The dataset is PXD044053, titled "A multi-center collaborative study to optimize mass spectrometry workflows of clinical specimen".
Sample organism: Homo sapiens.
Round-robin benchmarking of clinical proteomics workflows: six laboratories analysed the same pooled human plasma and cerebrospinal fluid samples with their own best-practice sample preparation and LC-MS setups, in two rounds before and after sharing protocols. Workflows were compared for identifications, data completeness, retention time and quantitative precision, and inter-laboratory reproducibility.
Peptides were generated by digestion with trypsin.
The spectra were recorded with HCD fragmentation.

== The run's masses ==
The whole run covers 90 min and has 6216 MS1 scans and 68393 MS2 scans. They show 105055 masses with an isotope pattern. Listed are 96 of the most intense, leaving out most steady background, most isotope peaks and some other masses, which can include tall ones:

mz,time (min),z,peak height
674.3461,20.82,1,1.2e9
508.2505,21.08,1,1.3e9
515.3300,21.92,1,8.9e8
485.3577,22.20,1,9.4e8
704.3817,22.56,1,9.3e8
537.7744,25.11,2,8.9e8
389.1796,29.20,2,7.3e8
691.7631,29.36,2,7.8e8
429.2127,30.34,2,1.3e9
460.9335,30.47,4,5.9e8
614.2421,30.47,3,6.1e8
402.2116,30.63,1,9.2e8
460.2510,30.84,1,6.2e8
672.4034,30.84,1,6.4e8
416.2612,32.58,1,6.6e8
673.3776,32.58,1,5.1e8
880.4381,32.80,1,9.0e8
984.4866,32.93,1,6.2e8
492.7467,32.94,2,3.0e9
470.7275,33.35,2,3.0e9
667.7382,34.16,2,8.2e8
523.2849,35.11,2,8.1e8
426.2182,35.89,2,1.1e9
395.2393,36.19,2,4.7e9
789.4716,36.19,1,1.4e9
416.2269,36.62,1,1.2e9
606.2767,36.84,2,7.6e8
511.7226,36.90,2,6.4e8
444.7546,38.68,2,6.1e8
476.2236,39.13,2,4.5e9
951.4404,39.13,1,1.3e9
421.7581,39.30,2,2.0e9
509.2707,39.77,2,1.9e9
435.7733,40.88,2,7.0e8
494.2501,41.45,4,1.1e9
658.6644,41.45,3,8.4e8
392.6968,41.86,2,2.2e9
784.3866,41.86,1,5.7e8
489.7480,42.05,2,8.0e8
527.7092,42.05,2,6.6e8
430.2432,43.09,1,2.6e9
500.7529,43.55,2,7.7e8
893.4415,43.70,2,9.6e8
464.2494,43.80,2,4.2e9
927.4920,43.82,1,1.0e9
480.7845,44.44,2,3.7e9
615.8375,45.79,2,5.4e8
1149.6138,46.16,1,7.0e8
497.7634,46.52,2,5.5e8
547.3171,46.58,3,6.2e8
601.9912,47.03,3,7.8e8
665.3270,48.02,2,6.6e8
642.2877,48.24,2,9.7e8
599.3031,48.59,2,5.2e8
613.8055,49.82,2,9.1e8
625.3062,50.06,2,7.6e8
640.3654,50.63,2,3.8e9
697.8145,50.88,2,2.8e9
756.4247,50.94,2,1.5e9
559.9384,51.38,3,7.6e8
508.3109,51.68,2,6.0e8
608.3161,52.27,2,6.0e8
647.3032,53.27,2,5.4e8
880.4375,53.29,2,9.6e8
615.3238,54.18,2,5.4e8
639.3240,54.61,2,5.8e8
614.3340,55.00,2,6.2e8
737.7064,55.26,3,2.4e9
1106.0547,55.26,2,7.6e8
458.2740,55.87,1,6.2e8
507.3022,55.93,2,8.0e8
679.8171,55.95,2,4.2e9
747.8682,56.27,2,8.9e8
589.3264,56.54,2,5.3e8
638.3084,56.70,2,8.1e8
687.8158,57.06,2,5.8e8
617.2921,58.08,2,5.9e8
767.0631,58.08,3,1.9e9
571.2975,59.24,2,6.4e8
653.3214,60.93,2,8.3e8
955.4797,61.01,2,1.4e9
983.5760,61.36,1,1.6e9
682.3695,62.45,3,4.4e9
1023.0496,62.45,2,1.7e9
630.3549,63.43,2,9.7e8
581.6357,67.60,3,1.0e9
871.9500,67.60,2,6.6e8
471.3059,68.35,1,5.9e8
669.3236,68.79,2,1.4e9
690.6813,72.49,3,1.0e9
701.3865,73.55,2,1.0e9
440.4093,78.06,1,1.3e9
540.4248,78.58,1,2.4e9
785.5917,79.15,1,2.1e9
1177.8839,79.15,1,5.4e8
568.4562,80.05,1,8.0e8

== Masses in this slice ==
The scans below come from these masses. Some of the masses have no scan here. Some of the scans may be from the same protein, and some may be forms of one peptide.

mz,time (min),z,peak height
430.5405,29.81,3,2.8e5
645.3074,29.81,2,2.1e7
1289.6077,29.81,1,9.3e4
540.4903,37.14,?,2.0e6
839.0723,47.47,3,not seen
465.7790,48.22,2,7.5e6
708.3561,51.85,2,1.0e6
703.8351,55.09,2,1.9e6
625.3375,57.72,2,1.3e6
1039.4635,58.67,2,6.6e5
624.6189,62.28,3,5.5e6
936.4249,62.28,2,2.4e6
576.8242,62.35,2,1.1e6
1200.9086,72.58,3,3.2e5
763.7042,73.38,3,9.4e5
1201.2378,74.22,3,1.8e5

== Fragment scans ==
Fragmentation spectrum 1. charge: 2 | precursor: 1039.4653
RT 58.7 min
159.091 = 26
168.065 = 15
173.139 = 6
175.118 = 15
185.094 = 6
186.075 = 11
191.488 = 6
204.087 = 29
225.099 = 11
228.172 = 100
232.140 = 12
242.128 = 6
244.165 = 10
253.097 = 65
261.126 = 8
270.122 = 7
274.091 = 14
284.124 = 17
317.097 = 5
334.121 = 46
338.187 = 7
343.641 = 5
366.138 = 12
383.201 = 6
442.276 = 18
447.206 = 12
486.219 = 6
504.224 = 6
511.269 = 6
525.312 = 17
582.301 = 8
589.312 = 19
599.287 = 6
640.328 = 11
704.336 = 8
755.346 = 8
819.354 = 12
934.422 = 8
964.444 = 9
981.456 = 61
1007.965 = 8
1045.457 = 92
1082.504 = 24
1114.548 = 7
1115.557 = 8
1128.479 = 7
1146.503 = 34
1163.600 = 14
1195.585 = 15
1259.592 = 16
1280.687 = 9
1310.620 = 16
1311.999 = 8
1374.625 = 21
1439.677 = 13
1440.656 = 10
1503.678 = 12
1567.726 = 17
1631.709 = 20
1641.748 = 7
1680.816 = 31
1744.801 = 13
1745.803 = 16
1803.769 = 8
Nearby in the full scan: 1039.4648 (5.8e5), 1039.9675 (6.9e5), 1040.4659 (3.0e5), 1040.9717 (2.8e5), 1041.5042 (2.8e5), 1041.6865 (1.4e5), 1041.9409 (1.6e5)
Identified fragments: [(175.118, "y1+ +R"), (232.140, "y2+ +G"), (442.276, "y4+ +PI"), (589.312, "y5+ +M(+15.99)"), (704.336, "y6+ +D"), (819.354, "y7+ +D"), (1045.457, "y9+ +PE"), (1146.503, "y10+ +T"), (1259.592, "y11+ +L"), (1374.625, "y12+ +D"), (1503.678, "y13+ +E"), (1631.709, "y15+ +GA"), (1744.801, "y16+ +L"), (334.121, "b2+ +WM(+15.99)"), (447.206, "b3+ +L"), (504.224, "b4+ +G"), (525.312, "y5-CH4SO+"), (981.456, "y9-CH4SO+"), (1082.504, "y10-CH4SO+"), (1195.585, "y11-CH4SO+"), (1310.620, "y12-CH4SO+"), (1567.726, "y15-CH4SO+"), (270.122, "b2-CH4SO+"), (486.219, "b4-H2O+"), (511.269, "b5-CH4SO+"), (159.091, "Imm-W"), (1745.803, "y16+ 13C")]
Proposed peptide: WM(+15.99)LGAEDLTPEDDM(+15.99)PIGR (very high, 99%)
Source protein: Receptor-type tyrosine-protein phosphatase delta (PTPRD, P23468)

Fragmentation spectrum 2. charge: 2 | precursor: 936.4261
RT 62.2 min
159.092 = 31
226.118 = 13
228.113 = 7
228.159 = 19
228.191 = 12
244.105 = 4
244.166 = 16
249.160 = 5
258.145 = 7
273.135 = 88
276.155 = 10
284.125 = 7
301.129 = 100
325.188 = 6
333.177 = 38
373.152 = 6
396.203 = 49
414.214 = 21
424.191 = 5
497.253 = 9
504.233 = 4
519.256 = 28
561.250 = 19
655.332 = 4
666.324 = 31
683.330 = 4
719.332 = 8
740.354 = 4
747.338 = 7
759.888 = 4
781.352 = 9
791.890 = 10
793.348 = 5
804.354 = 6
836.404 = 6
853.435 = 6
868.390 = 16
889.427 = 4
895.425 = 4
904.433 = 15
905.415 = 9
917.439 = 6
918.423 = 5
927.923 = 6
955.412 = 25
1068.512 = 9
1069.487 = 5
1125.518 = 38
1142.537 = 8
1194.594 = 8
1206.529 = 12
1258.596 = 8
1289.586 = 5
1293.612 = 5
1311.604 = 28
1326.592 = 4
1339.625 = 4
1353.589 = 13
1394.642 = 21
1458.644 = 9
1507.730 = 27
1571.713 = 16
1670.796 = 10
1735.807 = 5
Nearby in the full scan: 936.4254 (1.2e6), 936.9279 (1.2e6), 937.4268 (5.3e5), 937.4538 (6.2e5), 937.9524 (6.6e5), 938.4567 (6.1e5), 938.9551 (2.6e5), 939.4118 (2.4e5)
Identified fragments: [(276.155, "y2+ +EK"), (333.177, "y3+ +G"), (519.256, "y4+ +W"), (666.324, "y5+ +F"), (781.352, "y6+ +D"), (868.390, "y7+ +S"), (955.412, "y8+ +S"), (1068.512, "y9+ +L"), (1125.518, "y10+ +G"), (1311.604, "y11+ +W"), (1458.644, "y12+ +M(+15.99)"), (1571.713, "y13+ +L"), (301.129, "b2+ +HY"), (414.214, "b3+ +L"), (561.250, "b4+ +M(+15.99)"), (747.338, "b5+ +W"), (804.354, "b6+ +G"), (917.439, "b7+ +L"), (1206.529, "b10+ +SSD"), (1353.589, "b11+ +F"), (258.145, "y2-H2O+"), (1293.612, "y11-H2O+"), (1394.642, "y12-CH4SO+"), (1507.730, "y13-CH4SO+"), (1670.796, "y14-CH4SO+"), (396.203, "b3-H2O+"), (497.253, "b4-CH4SO+"), (683.330, "b5-CH4SO+"), (740.354, "b6-CH4SO+"), (853.435, "b7-CH4SO+"), (273.135, "a2+"), (719.332, "a5+"), (927.923, "precursor-NH3++"), (373.152, "int(WGE)"), (424.191, "int(YLM(+15.99))"), (159.092, "Imm-W")]
Proposed peptide: HYLM(+15.99)WGLSSDFWGEK (very high, 99%)
Source protein: Complement C3 (C3, P01024)

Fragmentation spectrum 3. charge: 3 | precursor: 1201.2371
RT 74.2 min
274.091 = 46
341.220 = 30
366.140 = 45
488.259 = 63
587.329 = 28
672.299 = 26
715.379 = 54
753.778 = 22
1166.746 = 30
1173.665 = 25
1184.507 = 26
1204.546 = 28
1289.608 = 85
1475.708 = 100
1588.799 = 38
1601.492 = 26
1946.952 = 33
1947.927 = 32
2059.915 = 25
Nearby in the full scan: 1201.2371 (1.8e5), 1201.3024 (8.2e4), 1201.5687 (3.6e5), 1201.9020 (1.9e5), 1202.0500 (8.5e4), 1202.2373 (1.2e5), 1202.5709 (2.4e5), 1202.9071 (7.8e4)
Identified fragments: [(488.259, "y4+"), (587.329, "y5+ +V"), (715.379, "y6+ +Q"), (1289.608, "y12+"), (1475.708, "y13+ +K(+58.01)"), (1588.799, "y14+ +I"), (1946.952, "y17+ +EQT"), (341.220, "b3+ +VQL")]
Proposed peptide: VQLSNDFDEYIM(+15.99)AIEQTIK(+58.01)SGSDEVQVGQQR (low, 40%)
Source protein: Complement C3 (C3, P01024), if the peptide is right

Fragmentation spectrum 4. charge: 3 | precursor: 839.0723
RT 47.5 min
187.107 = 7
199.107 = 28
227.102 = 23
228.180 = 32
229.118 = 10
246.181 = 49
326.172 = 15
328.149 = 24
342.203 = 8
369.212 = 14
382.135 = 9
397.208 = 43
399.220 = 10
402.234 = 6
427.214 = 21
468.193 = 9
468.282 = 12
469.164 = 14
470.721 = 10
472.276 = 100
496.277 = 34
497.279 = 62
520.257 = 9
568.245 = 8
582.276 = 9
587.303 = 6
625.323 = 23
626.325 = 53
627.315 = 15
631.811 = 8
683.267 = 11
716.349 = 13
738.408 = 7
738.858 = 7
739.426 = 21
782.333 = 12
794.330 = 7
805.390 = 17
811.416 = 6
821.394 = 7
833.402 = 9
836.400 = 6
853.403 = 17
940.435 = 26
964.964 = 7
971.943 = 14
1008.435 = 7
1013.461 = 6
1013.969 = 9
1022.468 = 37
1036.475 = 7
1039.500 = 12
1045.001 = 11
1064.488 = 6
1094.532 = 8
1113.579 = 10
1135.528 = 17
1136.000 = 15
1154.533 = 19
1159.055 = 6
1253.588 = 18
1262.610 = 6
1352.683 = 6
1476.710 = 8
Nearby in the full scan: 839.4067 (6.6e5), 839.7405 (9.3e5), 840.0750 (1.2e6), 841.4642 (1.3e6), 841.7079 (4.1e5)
Identified fragments: no ion series assigned
Proposed peptide: no reliable match

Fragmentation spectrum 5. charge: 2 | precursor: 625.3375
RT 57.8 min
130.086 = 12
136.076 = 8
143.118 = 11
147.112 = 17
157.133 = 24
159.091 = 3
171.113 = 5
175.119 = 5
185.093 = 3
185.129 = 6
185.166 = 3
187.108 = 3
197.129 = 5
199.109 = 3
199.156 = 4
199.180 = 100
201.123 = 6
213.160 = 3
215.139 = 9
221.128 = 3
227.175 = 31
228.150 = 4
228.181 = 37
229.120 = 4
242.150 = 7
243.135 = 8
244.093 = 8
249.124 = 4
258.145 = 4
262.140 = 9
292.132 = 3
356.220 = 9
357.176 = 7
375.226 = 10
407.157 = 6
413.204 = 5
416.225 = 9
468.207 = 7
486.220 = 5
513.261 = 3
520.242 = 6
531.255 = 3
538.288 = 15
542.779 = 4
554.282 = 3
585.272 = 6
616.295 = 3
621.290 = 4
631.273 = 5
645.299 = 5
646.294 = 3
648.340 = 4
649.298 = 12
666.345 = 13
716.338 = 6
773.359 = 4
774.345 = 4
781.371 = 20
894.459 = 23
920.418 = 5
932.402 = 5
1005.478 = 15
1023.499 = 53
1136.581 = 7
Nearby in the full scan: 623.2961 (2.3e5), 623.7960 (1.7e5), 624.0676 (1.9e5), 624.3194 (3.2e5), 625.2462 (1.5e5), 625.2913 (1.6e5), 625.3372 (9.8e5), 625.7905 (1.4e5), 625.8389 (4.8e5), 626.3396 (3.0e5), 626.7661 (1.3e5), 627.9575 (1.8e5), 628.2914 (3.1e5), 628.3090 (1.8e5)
Identified fragments: [(147.112, "y1+ +K"), (262.140, "y2+ +D"), (375.226, "y3+ +L"), (538.288, "y4+ +Y"), (666.345, "y5+ +Q"), (781.371, "y6+ +D"), (894.459, "y7+ +L"), (1023.499, "y8+ +E"), (1136.581, "y9+ +I"), (227.175, "b2+ +LI"), (356.220, "b3+ +E"), (130.086, "y1-NH3+"), (648.340, "y5-H2O+"), (1005.478, "y8-H2O+"), (199.180, "a2+"), (201.123, "int(LD-CO)"), (215.139, "int(IE-CO)"), (229.120, "int(LD)"), (243.135, "int(IE)"), (244.093, "int(DQ)"), (292.132, "int(QY)"), (357.176, "int(LDQ)"), (407.157, "int(DQY)"), (486.220, "int(ELDQ)"), (520.242, "int(LDQY)"), (136.076, "Imm-Y")]
Proposed peptide: LIELDQYLDK (very high, 99%)
Source protein: Ectonucleotide pyrophosphatase/phosphodiesterase family member 5 (ENPP5, Q9UJA9)

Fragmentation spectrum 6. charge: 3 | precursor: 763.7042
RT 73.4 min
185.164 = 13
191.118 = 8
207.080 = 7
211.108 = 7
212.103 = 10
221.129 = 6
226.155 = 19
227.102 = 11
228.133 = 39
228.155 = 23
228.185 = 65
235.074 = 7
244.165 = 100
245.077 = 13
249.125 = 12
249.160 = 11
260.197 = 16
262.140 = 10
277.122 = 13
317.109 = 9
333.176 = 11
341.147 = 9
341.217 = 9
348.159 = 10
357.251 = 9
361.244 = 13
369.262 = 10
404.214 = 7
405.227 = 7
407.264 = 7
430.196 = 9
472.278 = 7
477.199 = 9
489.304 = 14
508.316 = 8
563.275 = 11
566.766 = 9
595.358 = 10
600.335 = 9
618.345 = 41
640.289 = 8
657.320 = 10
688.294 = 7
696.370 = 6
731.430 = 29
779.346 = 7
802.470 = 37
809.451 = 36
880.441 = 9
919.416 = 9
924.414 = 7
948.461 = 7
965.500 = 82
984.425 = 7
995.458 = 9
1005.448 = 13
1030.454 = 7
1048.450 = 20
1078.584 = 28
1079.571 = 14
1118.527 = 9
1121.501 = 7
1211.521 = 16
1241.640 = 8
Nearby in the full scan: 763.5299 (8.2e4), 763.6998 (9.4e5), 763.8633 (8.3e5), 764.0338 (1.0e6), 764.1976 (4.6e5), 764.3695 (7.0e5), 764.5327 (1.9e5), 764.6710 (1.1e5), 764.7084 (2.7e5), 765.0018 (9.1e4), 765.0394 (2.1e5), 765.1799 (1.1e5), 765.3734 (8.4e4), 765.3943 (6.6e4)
Identified fragments: [(260.197, "y2+ +IK"), (361.244, "y3+ +T"), (489.304, "y4+ +Q"), (618.345, "y5+ +E"), (731.430, "y6+ +I"), (802.470, "y7+ +A"), (965.500, "y8+ +M(+31.99)"), (1078.584, "y9+ +I"), (1241.640, "y10+ +Y"), (228.133, "b2+ +VQ"), (341.217, "b3+ +L"), (657.320, "b6+ +SND"), (919.416, "b8+ +FD"), (1048.450, "b9+ +E"), (1211.521, "b10+ +Y"), (472.278, "y4-NH3+"), (600.335, "y5-H2O+"), (948.461, "y8-NH3+"), (211.108, "b2-NH3+"), (640.289, "b6-NH3+"), (1030.454, "b9-H2O+"), (207.080, "int(M(+31.99)A-CO)"), (235.074, "int(M(+31.99)A)"), (245.077, "int(DE)"), (249.125, "int(IM(+31.99)-CO)"), (277.122, "int(IM(+31.99))"), (317.109, "int(SND)"), (348.159, "int(IM(+31.99)A)"), (430.196, "int(LSND)"), (477.199, "int(M(+31.99)AIE)")]
Proposed peptide: VQLSNDFDEYIM(+31.99)AIEQTIK (high, 90%)
Source protein: Complement C3 (C3, P01024)

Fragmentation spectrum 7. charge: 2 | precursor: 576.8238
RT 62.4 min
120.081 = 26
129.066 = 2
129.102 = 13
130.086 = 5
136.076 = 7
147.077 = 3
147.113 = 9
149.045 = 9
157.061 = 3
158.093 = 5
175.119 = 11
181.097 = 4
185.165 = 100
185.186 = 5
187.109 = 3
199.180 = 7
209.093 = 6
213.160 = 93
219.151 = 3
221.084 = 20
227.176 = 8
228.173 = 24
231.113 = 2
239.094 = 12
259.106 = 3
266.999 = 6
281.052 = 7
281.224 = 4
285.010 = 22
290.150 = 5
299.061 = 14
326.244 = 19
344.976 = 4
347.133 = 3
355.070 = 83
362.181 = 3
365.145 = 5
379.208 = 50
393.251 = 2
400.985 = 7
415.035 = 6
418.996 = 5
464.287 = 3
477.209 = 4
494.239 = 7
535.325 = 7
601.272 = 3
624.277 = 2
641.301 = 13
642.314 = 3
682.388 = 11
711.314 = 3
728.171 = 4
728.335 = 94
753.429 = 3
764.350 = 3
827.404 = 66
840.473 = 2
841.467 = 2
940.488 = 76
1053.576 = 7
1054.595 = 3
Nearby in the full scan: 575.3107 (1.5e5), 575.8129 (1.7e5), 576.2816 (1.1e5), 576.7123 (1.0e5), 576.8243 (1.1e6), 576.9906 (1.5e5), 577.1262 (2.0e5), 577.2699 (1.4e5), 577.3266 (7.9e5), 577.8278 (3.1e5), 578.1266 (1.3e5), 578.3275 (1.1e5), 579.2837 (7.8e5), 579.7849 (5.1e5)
Identified fragments: [(175.119, "y1+ +R"), (379.208, "y3+ +GF"), (494.239, "y4+ +D"), (641.301, "y5+ +F"), (728.335, "y6+ +S"), (827.404, "y7+ +V"), (940.488, "y8+ +L"), (1053.576, "y9+ +L"), (213.160, "b2+ +VL"), (326.244, "b3+ +L"), (158.093, "y1-NH3+"), (362.181, "y3-NH3+"), (477.209, "y4-NH3+"), (624.277, "y5-NH3+"), (711.314, "y6-NH3+"), (185.165, "a2+"), (187.109, "int(VS)"), (199.180, "int(LL-CO)"), (227.176, "int(LL)"), (120.081, "Imm-F")]
Proposed peptide: VLLVSFDGFR (very high, 99%)
Source protein: Ectonucleotide pyrophosphatase/phosphodiesterase family member 5 (ENPP5, Q9UJA9)

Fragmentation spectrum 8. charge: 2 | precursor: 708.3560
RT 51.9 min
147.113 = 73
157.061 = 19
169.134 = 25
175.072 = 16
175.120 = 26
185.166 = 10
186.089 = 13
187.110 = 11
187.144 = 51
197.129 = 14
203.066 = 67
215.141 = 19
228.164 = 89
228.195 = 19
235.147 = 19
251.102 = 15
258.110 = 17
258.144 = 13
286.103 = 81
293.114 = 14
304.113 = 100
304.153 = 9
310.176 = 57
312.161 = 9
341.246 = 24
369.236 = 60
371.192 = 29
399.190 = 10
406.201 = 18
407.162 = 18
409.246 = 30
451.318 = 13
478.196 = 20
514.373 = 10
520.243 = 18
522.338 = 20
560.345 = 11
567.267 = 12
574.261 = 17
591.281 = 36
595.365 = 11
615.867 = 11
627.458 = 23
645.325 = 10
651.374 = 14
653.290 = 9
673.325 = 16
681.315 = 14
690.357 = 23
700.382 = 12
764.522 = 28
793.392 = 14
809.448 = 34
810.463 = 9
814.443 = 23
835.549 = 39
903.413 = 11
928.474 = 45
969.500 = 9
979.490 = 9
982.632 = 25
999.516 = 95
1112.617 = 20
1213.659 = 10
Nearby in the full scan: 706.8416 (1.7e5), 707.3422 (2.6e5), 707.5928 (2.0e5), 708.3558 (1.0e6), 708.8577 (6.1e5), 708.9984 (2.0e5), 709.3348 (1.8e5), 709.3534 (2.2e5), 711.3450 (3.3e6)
Identified fragments: [(147.113, "y1+ +K"), (310.176, "y2+ +Y"), (409.246, "y3+ +V"), (522.338, "y4+ +L"), (651.374, "y5+ +E"), (814.443, "y6+ +Y"), (928.474, "y7+ +N"), (999.516, "y8+ +A"), (1112.617, "y9+ +I"), (1213.659, "y10+ +T"), (203.066, "b2+ +SD"), (304.113, "b3+ +T"), (286.103, "b3-H2O+"), (399.190, "b4-H2O+"), (175.072, "a2+"), (186.089, "int(AN)"), (187.144, "int(TI-CO)"), (197.129, "int(TI-H2O)"), (215.141, "int(TI)"), (293.114, "int(YE)"), (406.201, "int(YEL)"), (478.196, "int(ANYE)"), (520.243, "int(NYEL)")]
Proposed peptide: SDTIANYELVYK (very high, 99%)
Source protein: Receptor-type tyrosine-protein phosphatase delta (PTPRD, P23468)

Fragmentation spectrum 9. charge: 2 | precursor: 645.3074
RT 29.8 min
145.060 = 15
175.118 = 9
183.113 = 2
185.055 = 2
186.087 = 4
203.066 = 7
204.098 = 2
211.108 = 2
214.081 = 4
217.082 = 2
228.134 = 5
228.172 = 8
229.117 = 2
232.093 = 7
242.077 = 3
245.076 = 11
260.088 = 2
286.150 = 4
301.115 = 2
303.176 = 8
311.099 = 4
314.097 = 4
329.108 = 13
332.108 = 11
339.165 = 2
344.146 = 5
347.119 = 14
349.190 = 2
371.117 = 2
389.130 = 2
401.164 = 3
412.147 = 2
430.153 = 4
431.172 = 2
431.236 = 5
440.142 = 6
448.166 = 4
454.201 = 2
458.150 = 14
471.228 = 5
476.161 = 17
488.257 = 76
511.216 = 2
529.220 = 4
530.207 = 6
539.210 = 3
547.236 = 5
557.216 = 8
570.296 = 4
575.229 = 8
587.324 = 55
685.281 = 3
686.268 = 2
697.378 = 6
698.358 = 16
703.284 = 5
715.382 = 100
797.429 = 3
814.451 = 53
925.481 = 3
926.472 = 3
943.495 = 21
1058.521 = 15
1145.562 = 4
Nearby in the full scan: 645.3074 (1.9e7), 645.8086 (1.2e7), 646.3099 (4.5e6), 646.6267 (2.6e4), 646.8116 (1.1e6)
Identified fragments: [(175.118, "y1+ +R"), (303.176, "y2+ +Q"), (431.236, "y3+ +Q"), (488.257, "y4+ +G"), (587.324, "y5+ +V"), (715.382, "y6+ +Q"), (814.451, "y7+ +V"), (943.495, "y8+ +E"), (1058.521, "y9+ +D"), (1145.562, "y10+ +S"), (145.060, "b2+ +SG"), (232.093, "b3+ +S"), (347.119, "b4+ +D"), (476.161, "b5+ +E"), (575.229, "b6+ +V"), (703.284, "b7+ +Q"), (286.150, "y2-NH3+"), (471.228, "y4-NH3+"), (570.296, "y5-NH3+"), (698.358, "y6-NH3+"), (797.429, "y7-NH3+"), (925.481, "y8-H2O+"), (926.472, "y8-NH3+"), (214.081, "b3-H2O+"), (329.108, "b4-H2O+"), (458.150, "b5-H2O+"), (557.216, "b6-H2O+"), (685.281, "b7-H2O+"), (204.098, "a3+"), (448.166, "a5+"), (547.236, "a6+"), (185.055, "int(SD-H2O)"), (186.087, "int(GQ)"), (203.066, "int(SD)"), (211.108, "int(EV-H2O)"), (217.082, "int(DE-CO)"), (228.134, "int(VQ)"), (229.117, "int(EV)"), (242.077, "int(GSD-H2O)"), (245.076, "int(DE)"), (260.088, "int(GSD)"), (314.097, "int(SDE-H2O)"), (332.108, "int(SDE)"), (344.146, "int(DEV)"), (389.130, "int(GSDE)")]
Proposed peptide: SGSDEVQVGQQR (very high, 99%)
Source protein: Complement C3 (C3, P01024)

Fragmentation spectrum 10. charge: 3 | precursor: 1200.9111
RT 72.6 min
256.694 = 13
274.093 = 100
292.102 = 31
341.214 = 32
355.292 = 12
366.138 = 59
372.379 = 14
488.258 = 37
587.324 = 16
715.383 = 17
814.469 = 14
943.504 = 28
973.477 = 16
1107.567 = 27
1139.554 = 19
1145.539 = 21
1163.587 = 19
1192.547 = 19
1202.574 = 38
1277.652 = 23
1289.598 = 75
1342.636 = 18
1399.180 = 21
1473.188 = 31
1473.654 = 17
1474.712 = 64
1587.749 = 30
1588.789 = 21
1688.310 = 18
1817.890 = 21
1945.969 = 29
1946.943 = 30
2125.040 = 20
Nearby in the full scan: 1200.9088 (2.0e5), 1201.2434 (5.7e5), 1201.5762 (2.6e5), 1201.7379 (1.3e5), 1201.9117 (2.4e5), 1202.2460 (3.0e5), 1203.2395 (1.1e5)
Identified fragments: [(488.258, "y4+"), (587.324, "y5+ +V"), (715.383, "y6+ +Q"), (814.469, "y7+ +V"), (943.504, "y8+ +E"), (1145.539, "y10+ +SD"), (1202.574, "y11+ +G"), (1289.598, "y12+ +S"), (1474.712, "y13+ +K(+57.02)"), (1945.969, "y17+"), (973.477, "y17++"), (1399.180, "y24++"), (341.214, "b3+ +VQL")]
Proposed peptide: VQLSNDFDEYIM(+15.99)AIEQTIK(+57.02)SGSDEVQVGQQR (low, 40%)
Source protein: Complement C3 (C3, P01024), if the peptide is right

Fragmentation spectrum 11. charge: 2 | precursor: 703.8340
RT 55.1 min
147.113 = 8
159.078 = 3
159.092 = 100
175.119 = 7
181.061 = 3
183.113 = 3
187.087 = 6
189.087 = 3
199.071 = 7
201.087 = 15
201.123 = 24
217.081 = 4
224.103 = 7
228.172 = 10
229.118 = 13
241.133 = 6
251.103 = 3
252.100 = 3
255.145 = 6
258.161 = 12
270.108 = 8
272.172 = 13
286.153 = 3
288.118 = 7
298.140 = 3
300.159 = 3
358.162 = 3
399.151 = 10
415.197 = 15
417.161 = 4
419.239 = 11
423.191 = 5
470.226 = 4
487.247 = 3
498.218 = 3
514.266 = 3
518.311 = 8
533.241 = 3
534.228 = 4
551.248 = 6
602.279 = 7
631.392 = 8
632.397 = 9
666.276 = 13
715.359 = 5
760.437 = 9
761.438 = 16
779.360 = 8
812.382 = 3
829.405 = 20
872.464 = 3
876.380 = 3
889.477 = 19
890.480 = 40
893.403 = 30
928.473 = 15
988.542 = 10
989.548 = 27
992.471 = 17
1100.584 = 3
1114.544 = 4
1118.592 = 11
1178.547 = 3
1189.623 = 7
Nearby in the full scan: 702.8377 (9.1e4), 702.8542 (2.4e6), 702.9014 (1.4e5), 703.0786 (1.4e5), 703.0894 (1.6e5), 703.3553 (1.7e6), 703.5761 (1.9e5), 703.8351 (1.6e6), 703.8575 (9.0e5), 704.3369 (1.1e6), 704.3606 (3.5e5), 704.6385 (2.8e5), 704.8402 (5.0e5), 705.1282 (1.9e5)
Identified fragments: [(147.113, "y1+ +K"), (423.191, "y3+ +M(+15.99)E"), (551.248, "y4+ +Q"), (666.276, "y5+ +D"), (779.360, "y6+ +I"), (893.403, "y7+ +N"), (992.471, "y8+ +V"), (1178.547, "y9+ +W"), (229.118, "b2+ +DL"), (415.197, "b3+ +W"), (514.266, "b4+ +V"), (487.247, "y4-CH4SO+"), (533.241, "y4-H2O+"), (534.228, "y4-NH3+"), (602.279, "y5-CH4SO+"), (715.359, "y6-CH4SO+"), (829.405, "y7-CH4SO+"), (876.380, "y7-NH3+"), (928.473, "y8-CH4SO+"), (201.123, "a2+"), (159.092, "Imm-W")]
Proposed peptide: DLWVNIDQM(+15.99)EK (very high, 99%)
Source protein: Plexin domain-containing protein 2 (PLXDC2, Q6UX71)
Likely interfering peptide: ESAEVEEIVFPR (2+, m/z 702.85): y1+ 175.119, b2+ 217.081, y2+ 272.172, b3+ 288.118, b4+ 417.161, y3+ 419.239, y4+ 518.311, y5+ 631.392, y6+ 760.437, y7+ 889.477, y8+ 988.542

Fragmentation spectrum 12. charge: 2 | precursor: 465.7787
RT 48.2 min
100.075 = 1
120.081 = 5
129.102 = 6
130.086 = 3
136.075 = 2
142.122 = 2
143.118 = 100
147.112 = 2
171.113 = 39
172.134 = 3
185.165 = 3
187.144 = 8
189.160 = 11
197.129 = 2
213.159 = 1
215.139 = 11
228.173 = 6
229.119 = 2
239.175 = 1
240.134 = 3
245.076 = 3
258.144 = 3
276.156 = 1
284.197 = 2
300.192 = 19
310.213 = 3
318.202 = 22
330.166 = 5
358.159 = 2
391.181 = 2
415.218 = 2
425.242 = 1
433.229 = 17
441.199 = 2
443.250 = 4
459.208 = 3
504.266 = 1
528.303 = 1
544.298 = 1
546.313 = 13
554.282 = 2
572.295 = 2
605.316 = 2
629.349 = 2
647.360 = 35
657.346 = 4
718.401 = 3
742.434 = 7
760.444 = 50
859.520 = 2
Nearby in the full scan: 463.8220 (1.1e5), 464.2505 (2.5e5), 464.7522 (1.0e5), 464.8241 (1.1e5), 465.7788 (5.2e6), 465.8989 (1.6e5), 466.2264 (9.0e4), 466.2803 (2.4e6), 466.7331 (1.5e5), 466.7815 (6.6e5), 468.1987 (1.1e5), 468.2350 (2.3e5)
Identified fragments: [(147.112, "y1+ +K"), (647.360, "y5+"), (760.444, "y6+ +L"), (859.520, "y7+ +V"), (171.113, "b2+ +AV"), (284.197, "b3+ +L"), (129.102, "y1-H2O+"), (130.086, "y1-NH3+"), (143.118, "a2+"), (185.165, "int(VL-CO)"), (213.159, "int(VL)")]
Proposed peptide: AVLIP(+15.99)HHK (very low, 25%); or AVLIPH(+15.99)HK (very low, 5%); or AVLIPHH(+15.99)K (very low, 5%)
Source protein: SEC23-interacting protein (SEC23IP, Q9Y6Y8), if the peptide is right

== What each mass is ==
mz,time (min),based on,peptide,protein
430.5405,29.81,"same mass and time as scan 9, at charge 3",SGSDEVQVGQQR,C3
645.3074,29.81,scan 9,SGSDEVQVGQQR,C3
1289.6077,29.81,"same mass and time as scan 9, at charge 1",SGSDEVQVGQQR,C3
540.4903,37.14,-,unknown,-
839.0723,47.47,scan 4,unknown,-
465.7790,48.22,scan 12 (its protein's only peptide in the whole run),AVLIP(+15.99)HHK (only a guess),"SEC23IP, if the peptide is right (rests on one peptide)"
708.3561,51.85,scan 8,SDTIANYELVYK,PTPRD
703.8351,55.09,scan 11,DLWVNIDQM(+15.99)EK,PLXDC2
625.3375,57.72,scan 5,LIELDQYLDK,ENPP5
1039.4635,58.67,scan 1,WM(+15.99)LGAEDLTPEDDM(+15.99)PIGR,PTPRD
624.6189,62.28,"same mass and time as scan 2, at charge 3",HYLM(+15.99)WGLSSDFWGEK,C3
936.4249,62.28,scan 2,HYLM(+15.99)WGLSSDFWGEK,C3
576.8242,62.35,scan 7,VLLVSFDGFR,ENPP5
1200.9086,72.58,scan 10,VQLSNDFDEYIM(+15.99)AIEQTIK(+57.02)SGSDEVQVGQQR (only a guess),"C3, if the peptide is right"
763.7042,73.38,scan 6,VQLSNDFDEYIM(+31.99)AIEQTIK,C3
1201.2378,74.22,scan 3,VQLSNDFDEYIM(+15.99)AIEQTIK(+58.01)SGSDEVQVGQQR (only a guess),"C3, if the peptide is right"

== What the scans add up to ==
- Scans 1 and 8: 2 peptides of Receptor-type tyrosine-protein phosphatase delta (PTPRD, P23468). These scans cover residues 269-286 and 541-552 of its 1912 residues.
- Scans 2, 6 and 9: 3 peptides of Complement C3 (C3, P01024). These scans cover residues 1552-1582 and 1601-1615 of its 1663 residues. Scans 3 and 10 may belong here too.
- Scans 5 and 7: 2 peptides of Ectonucleotide pyrophosphatase/phosphodiesterase family member 5 (ENPP5, Q9UJA9). These scans cover residues 30-39 and 249-258 of its 477 residues.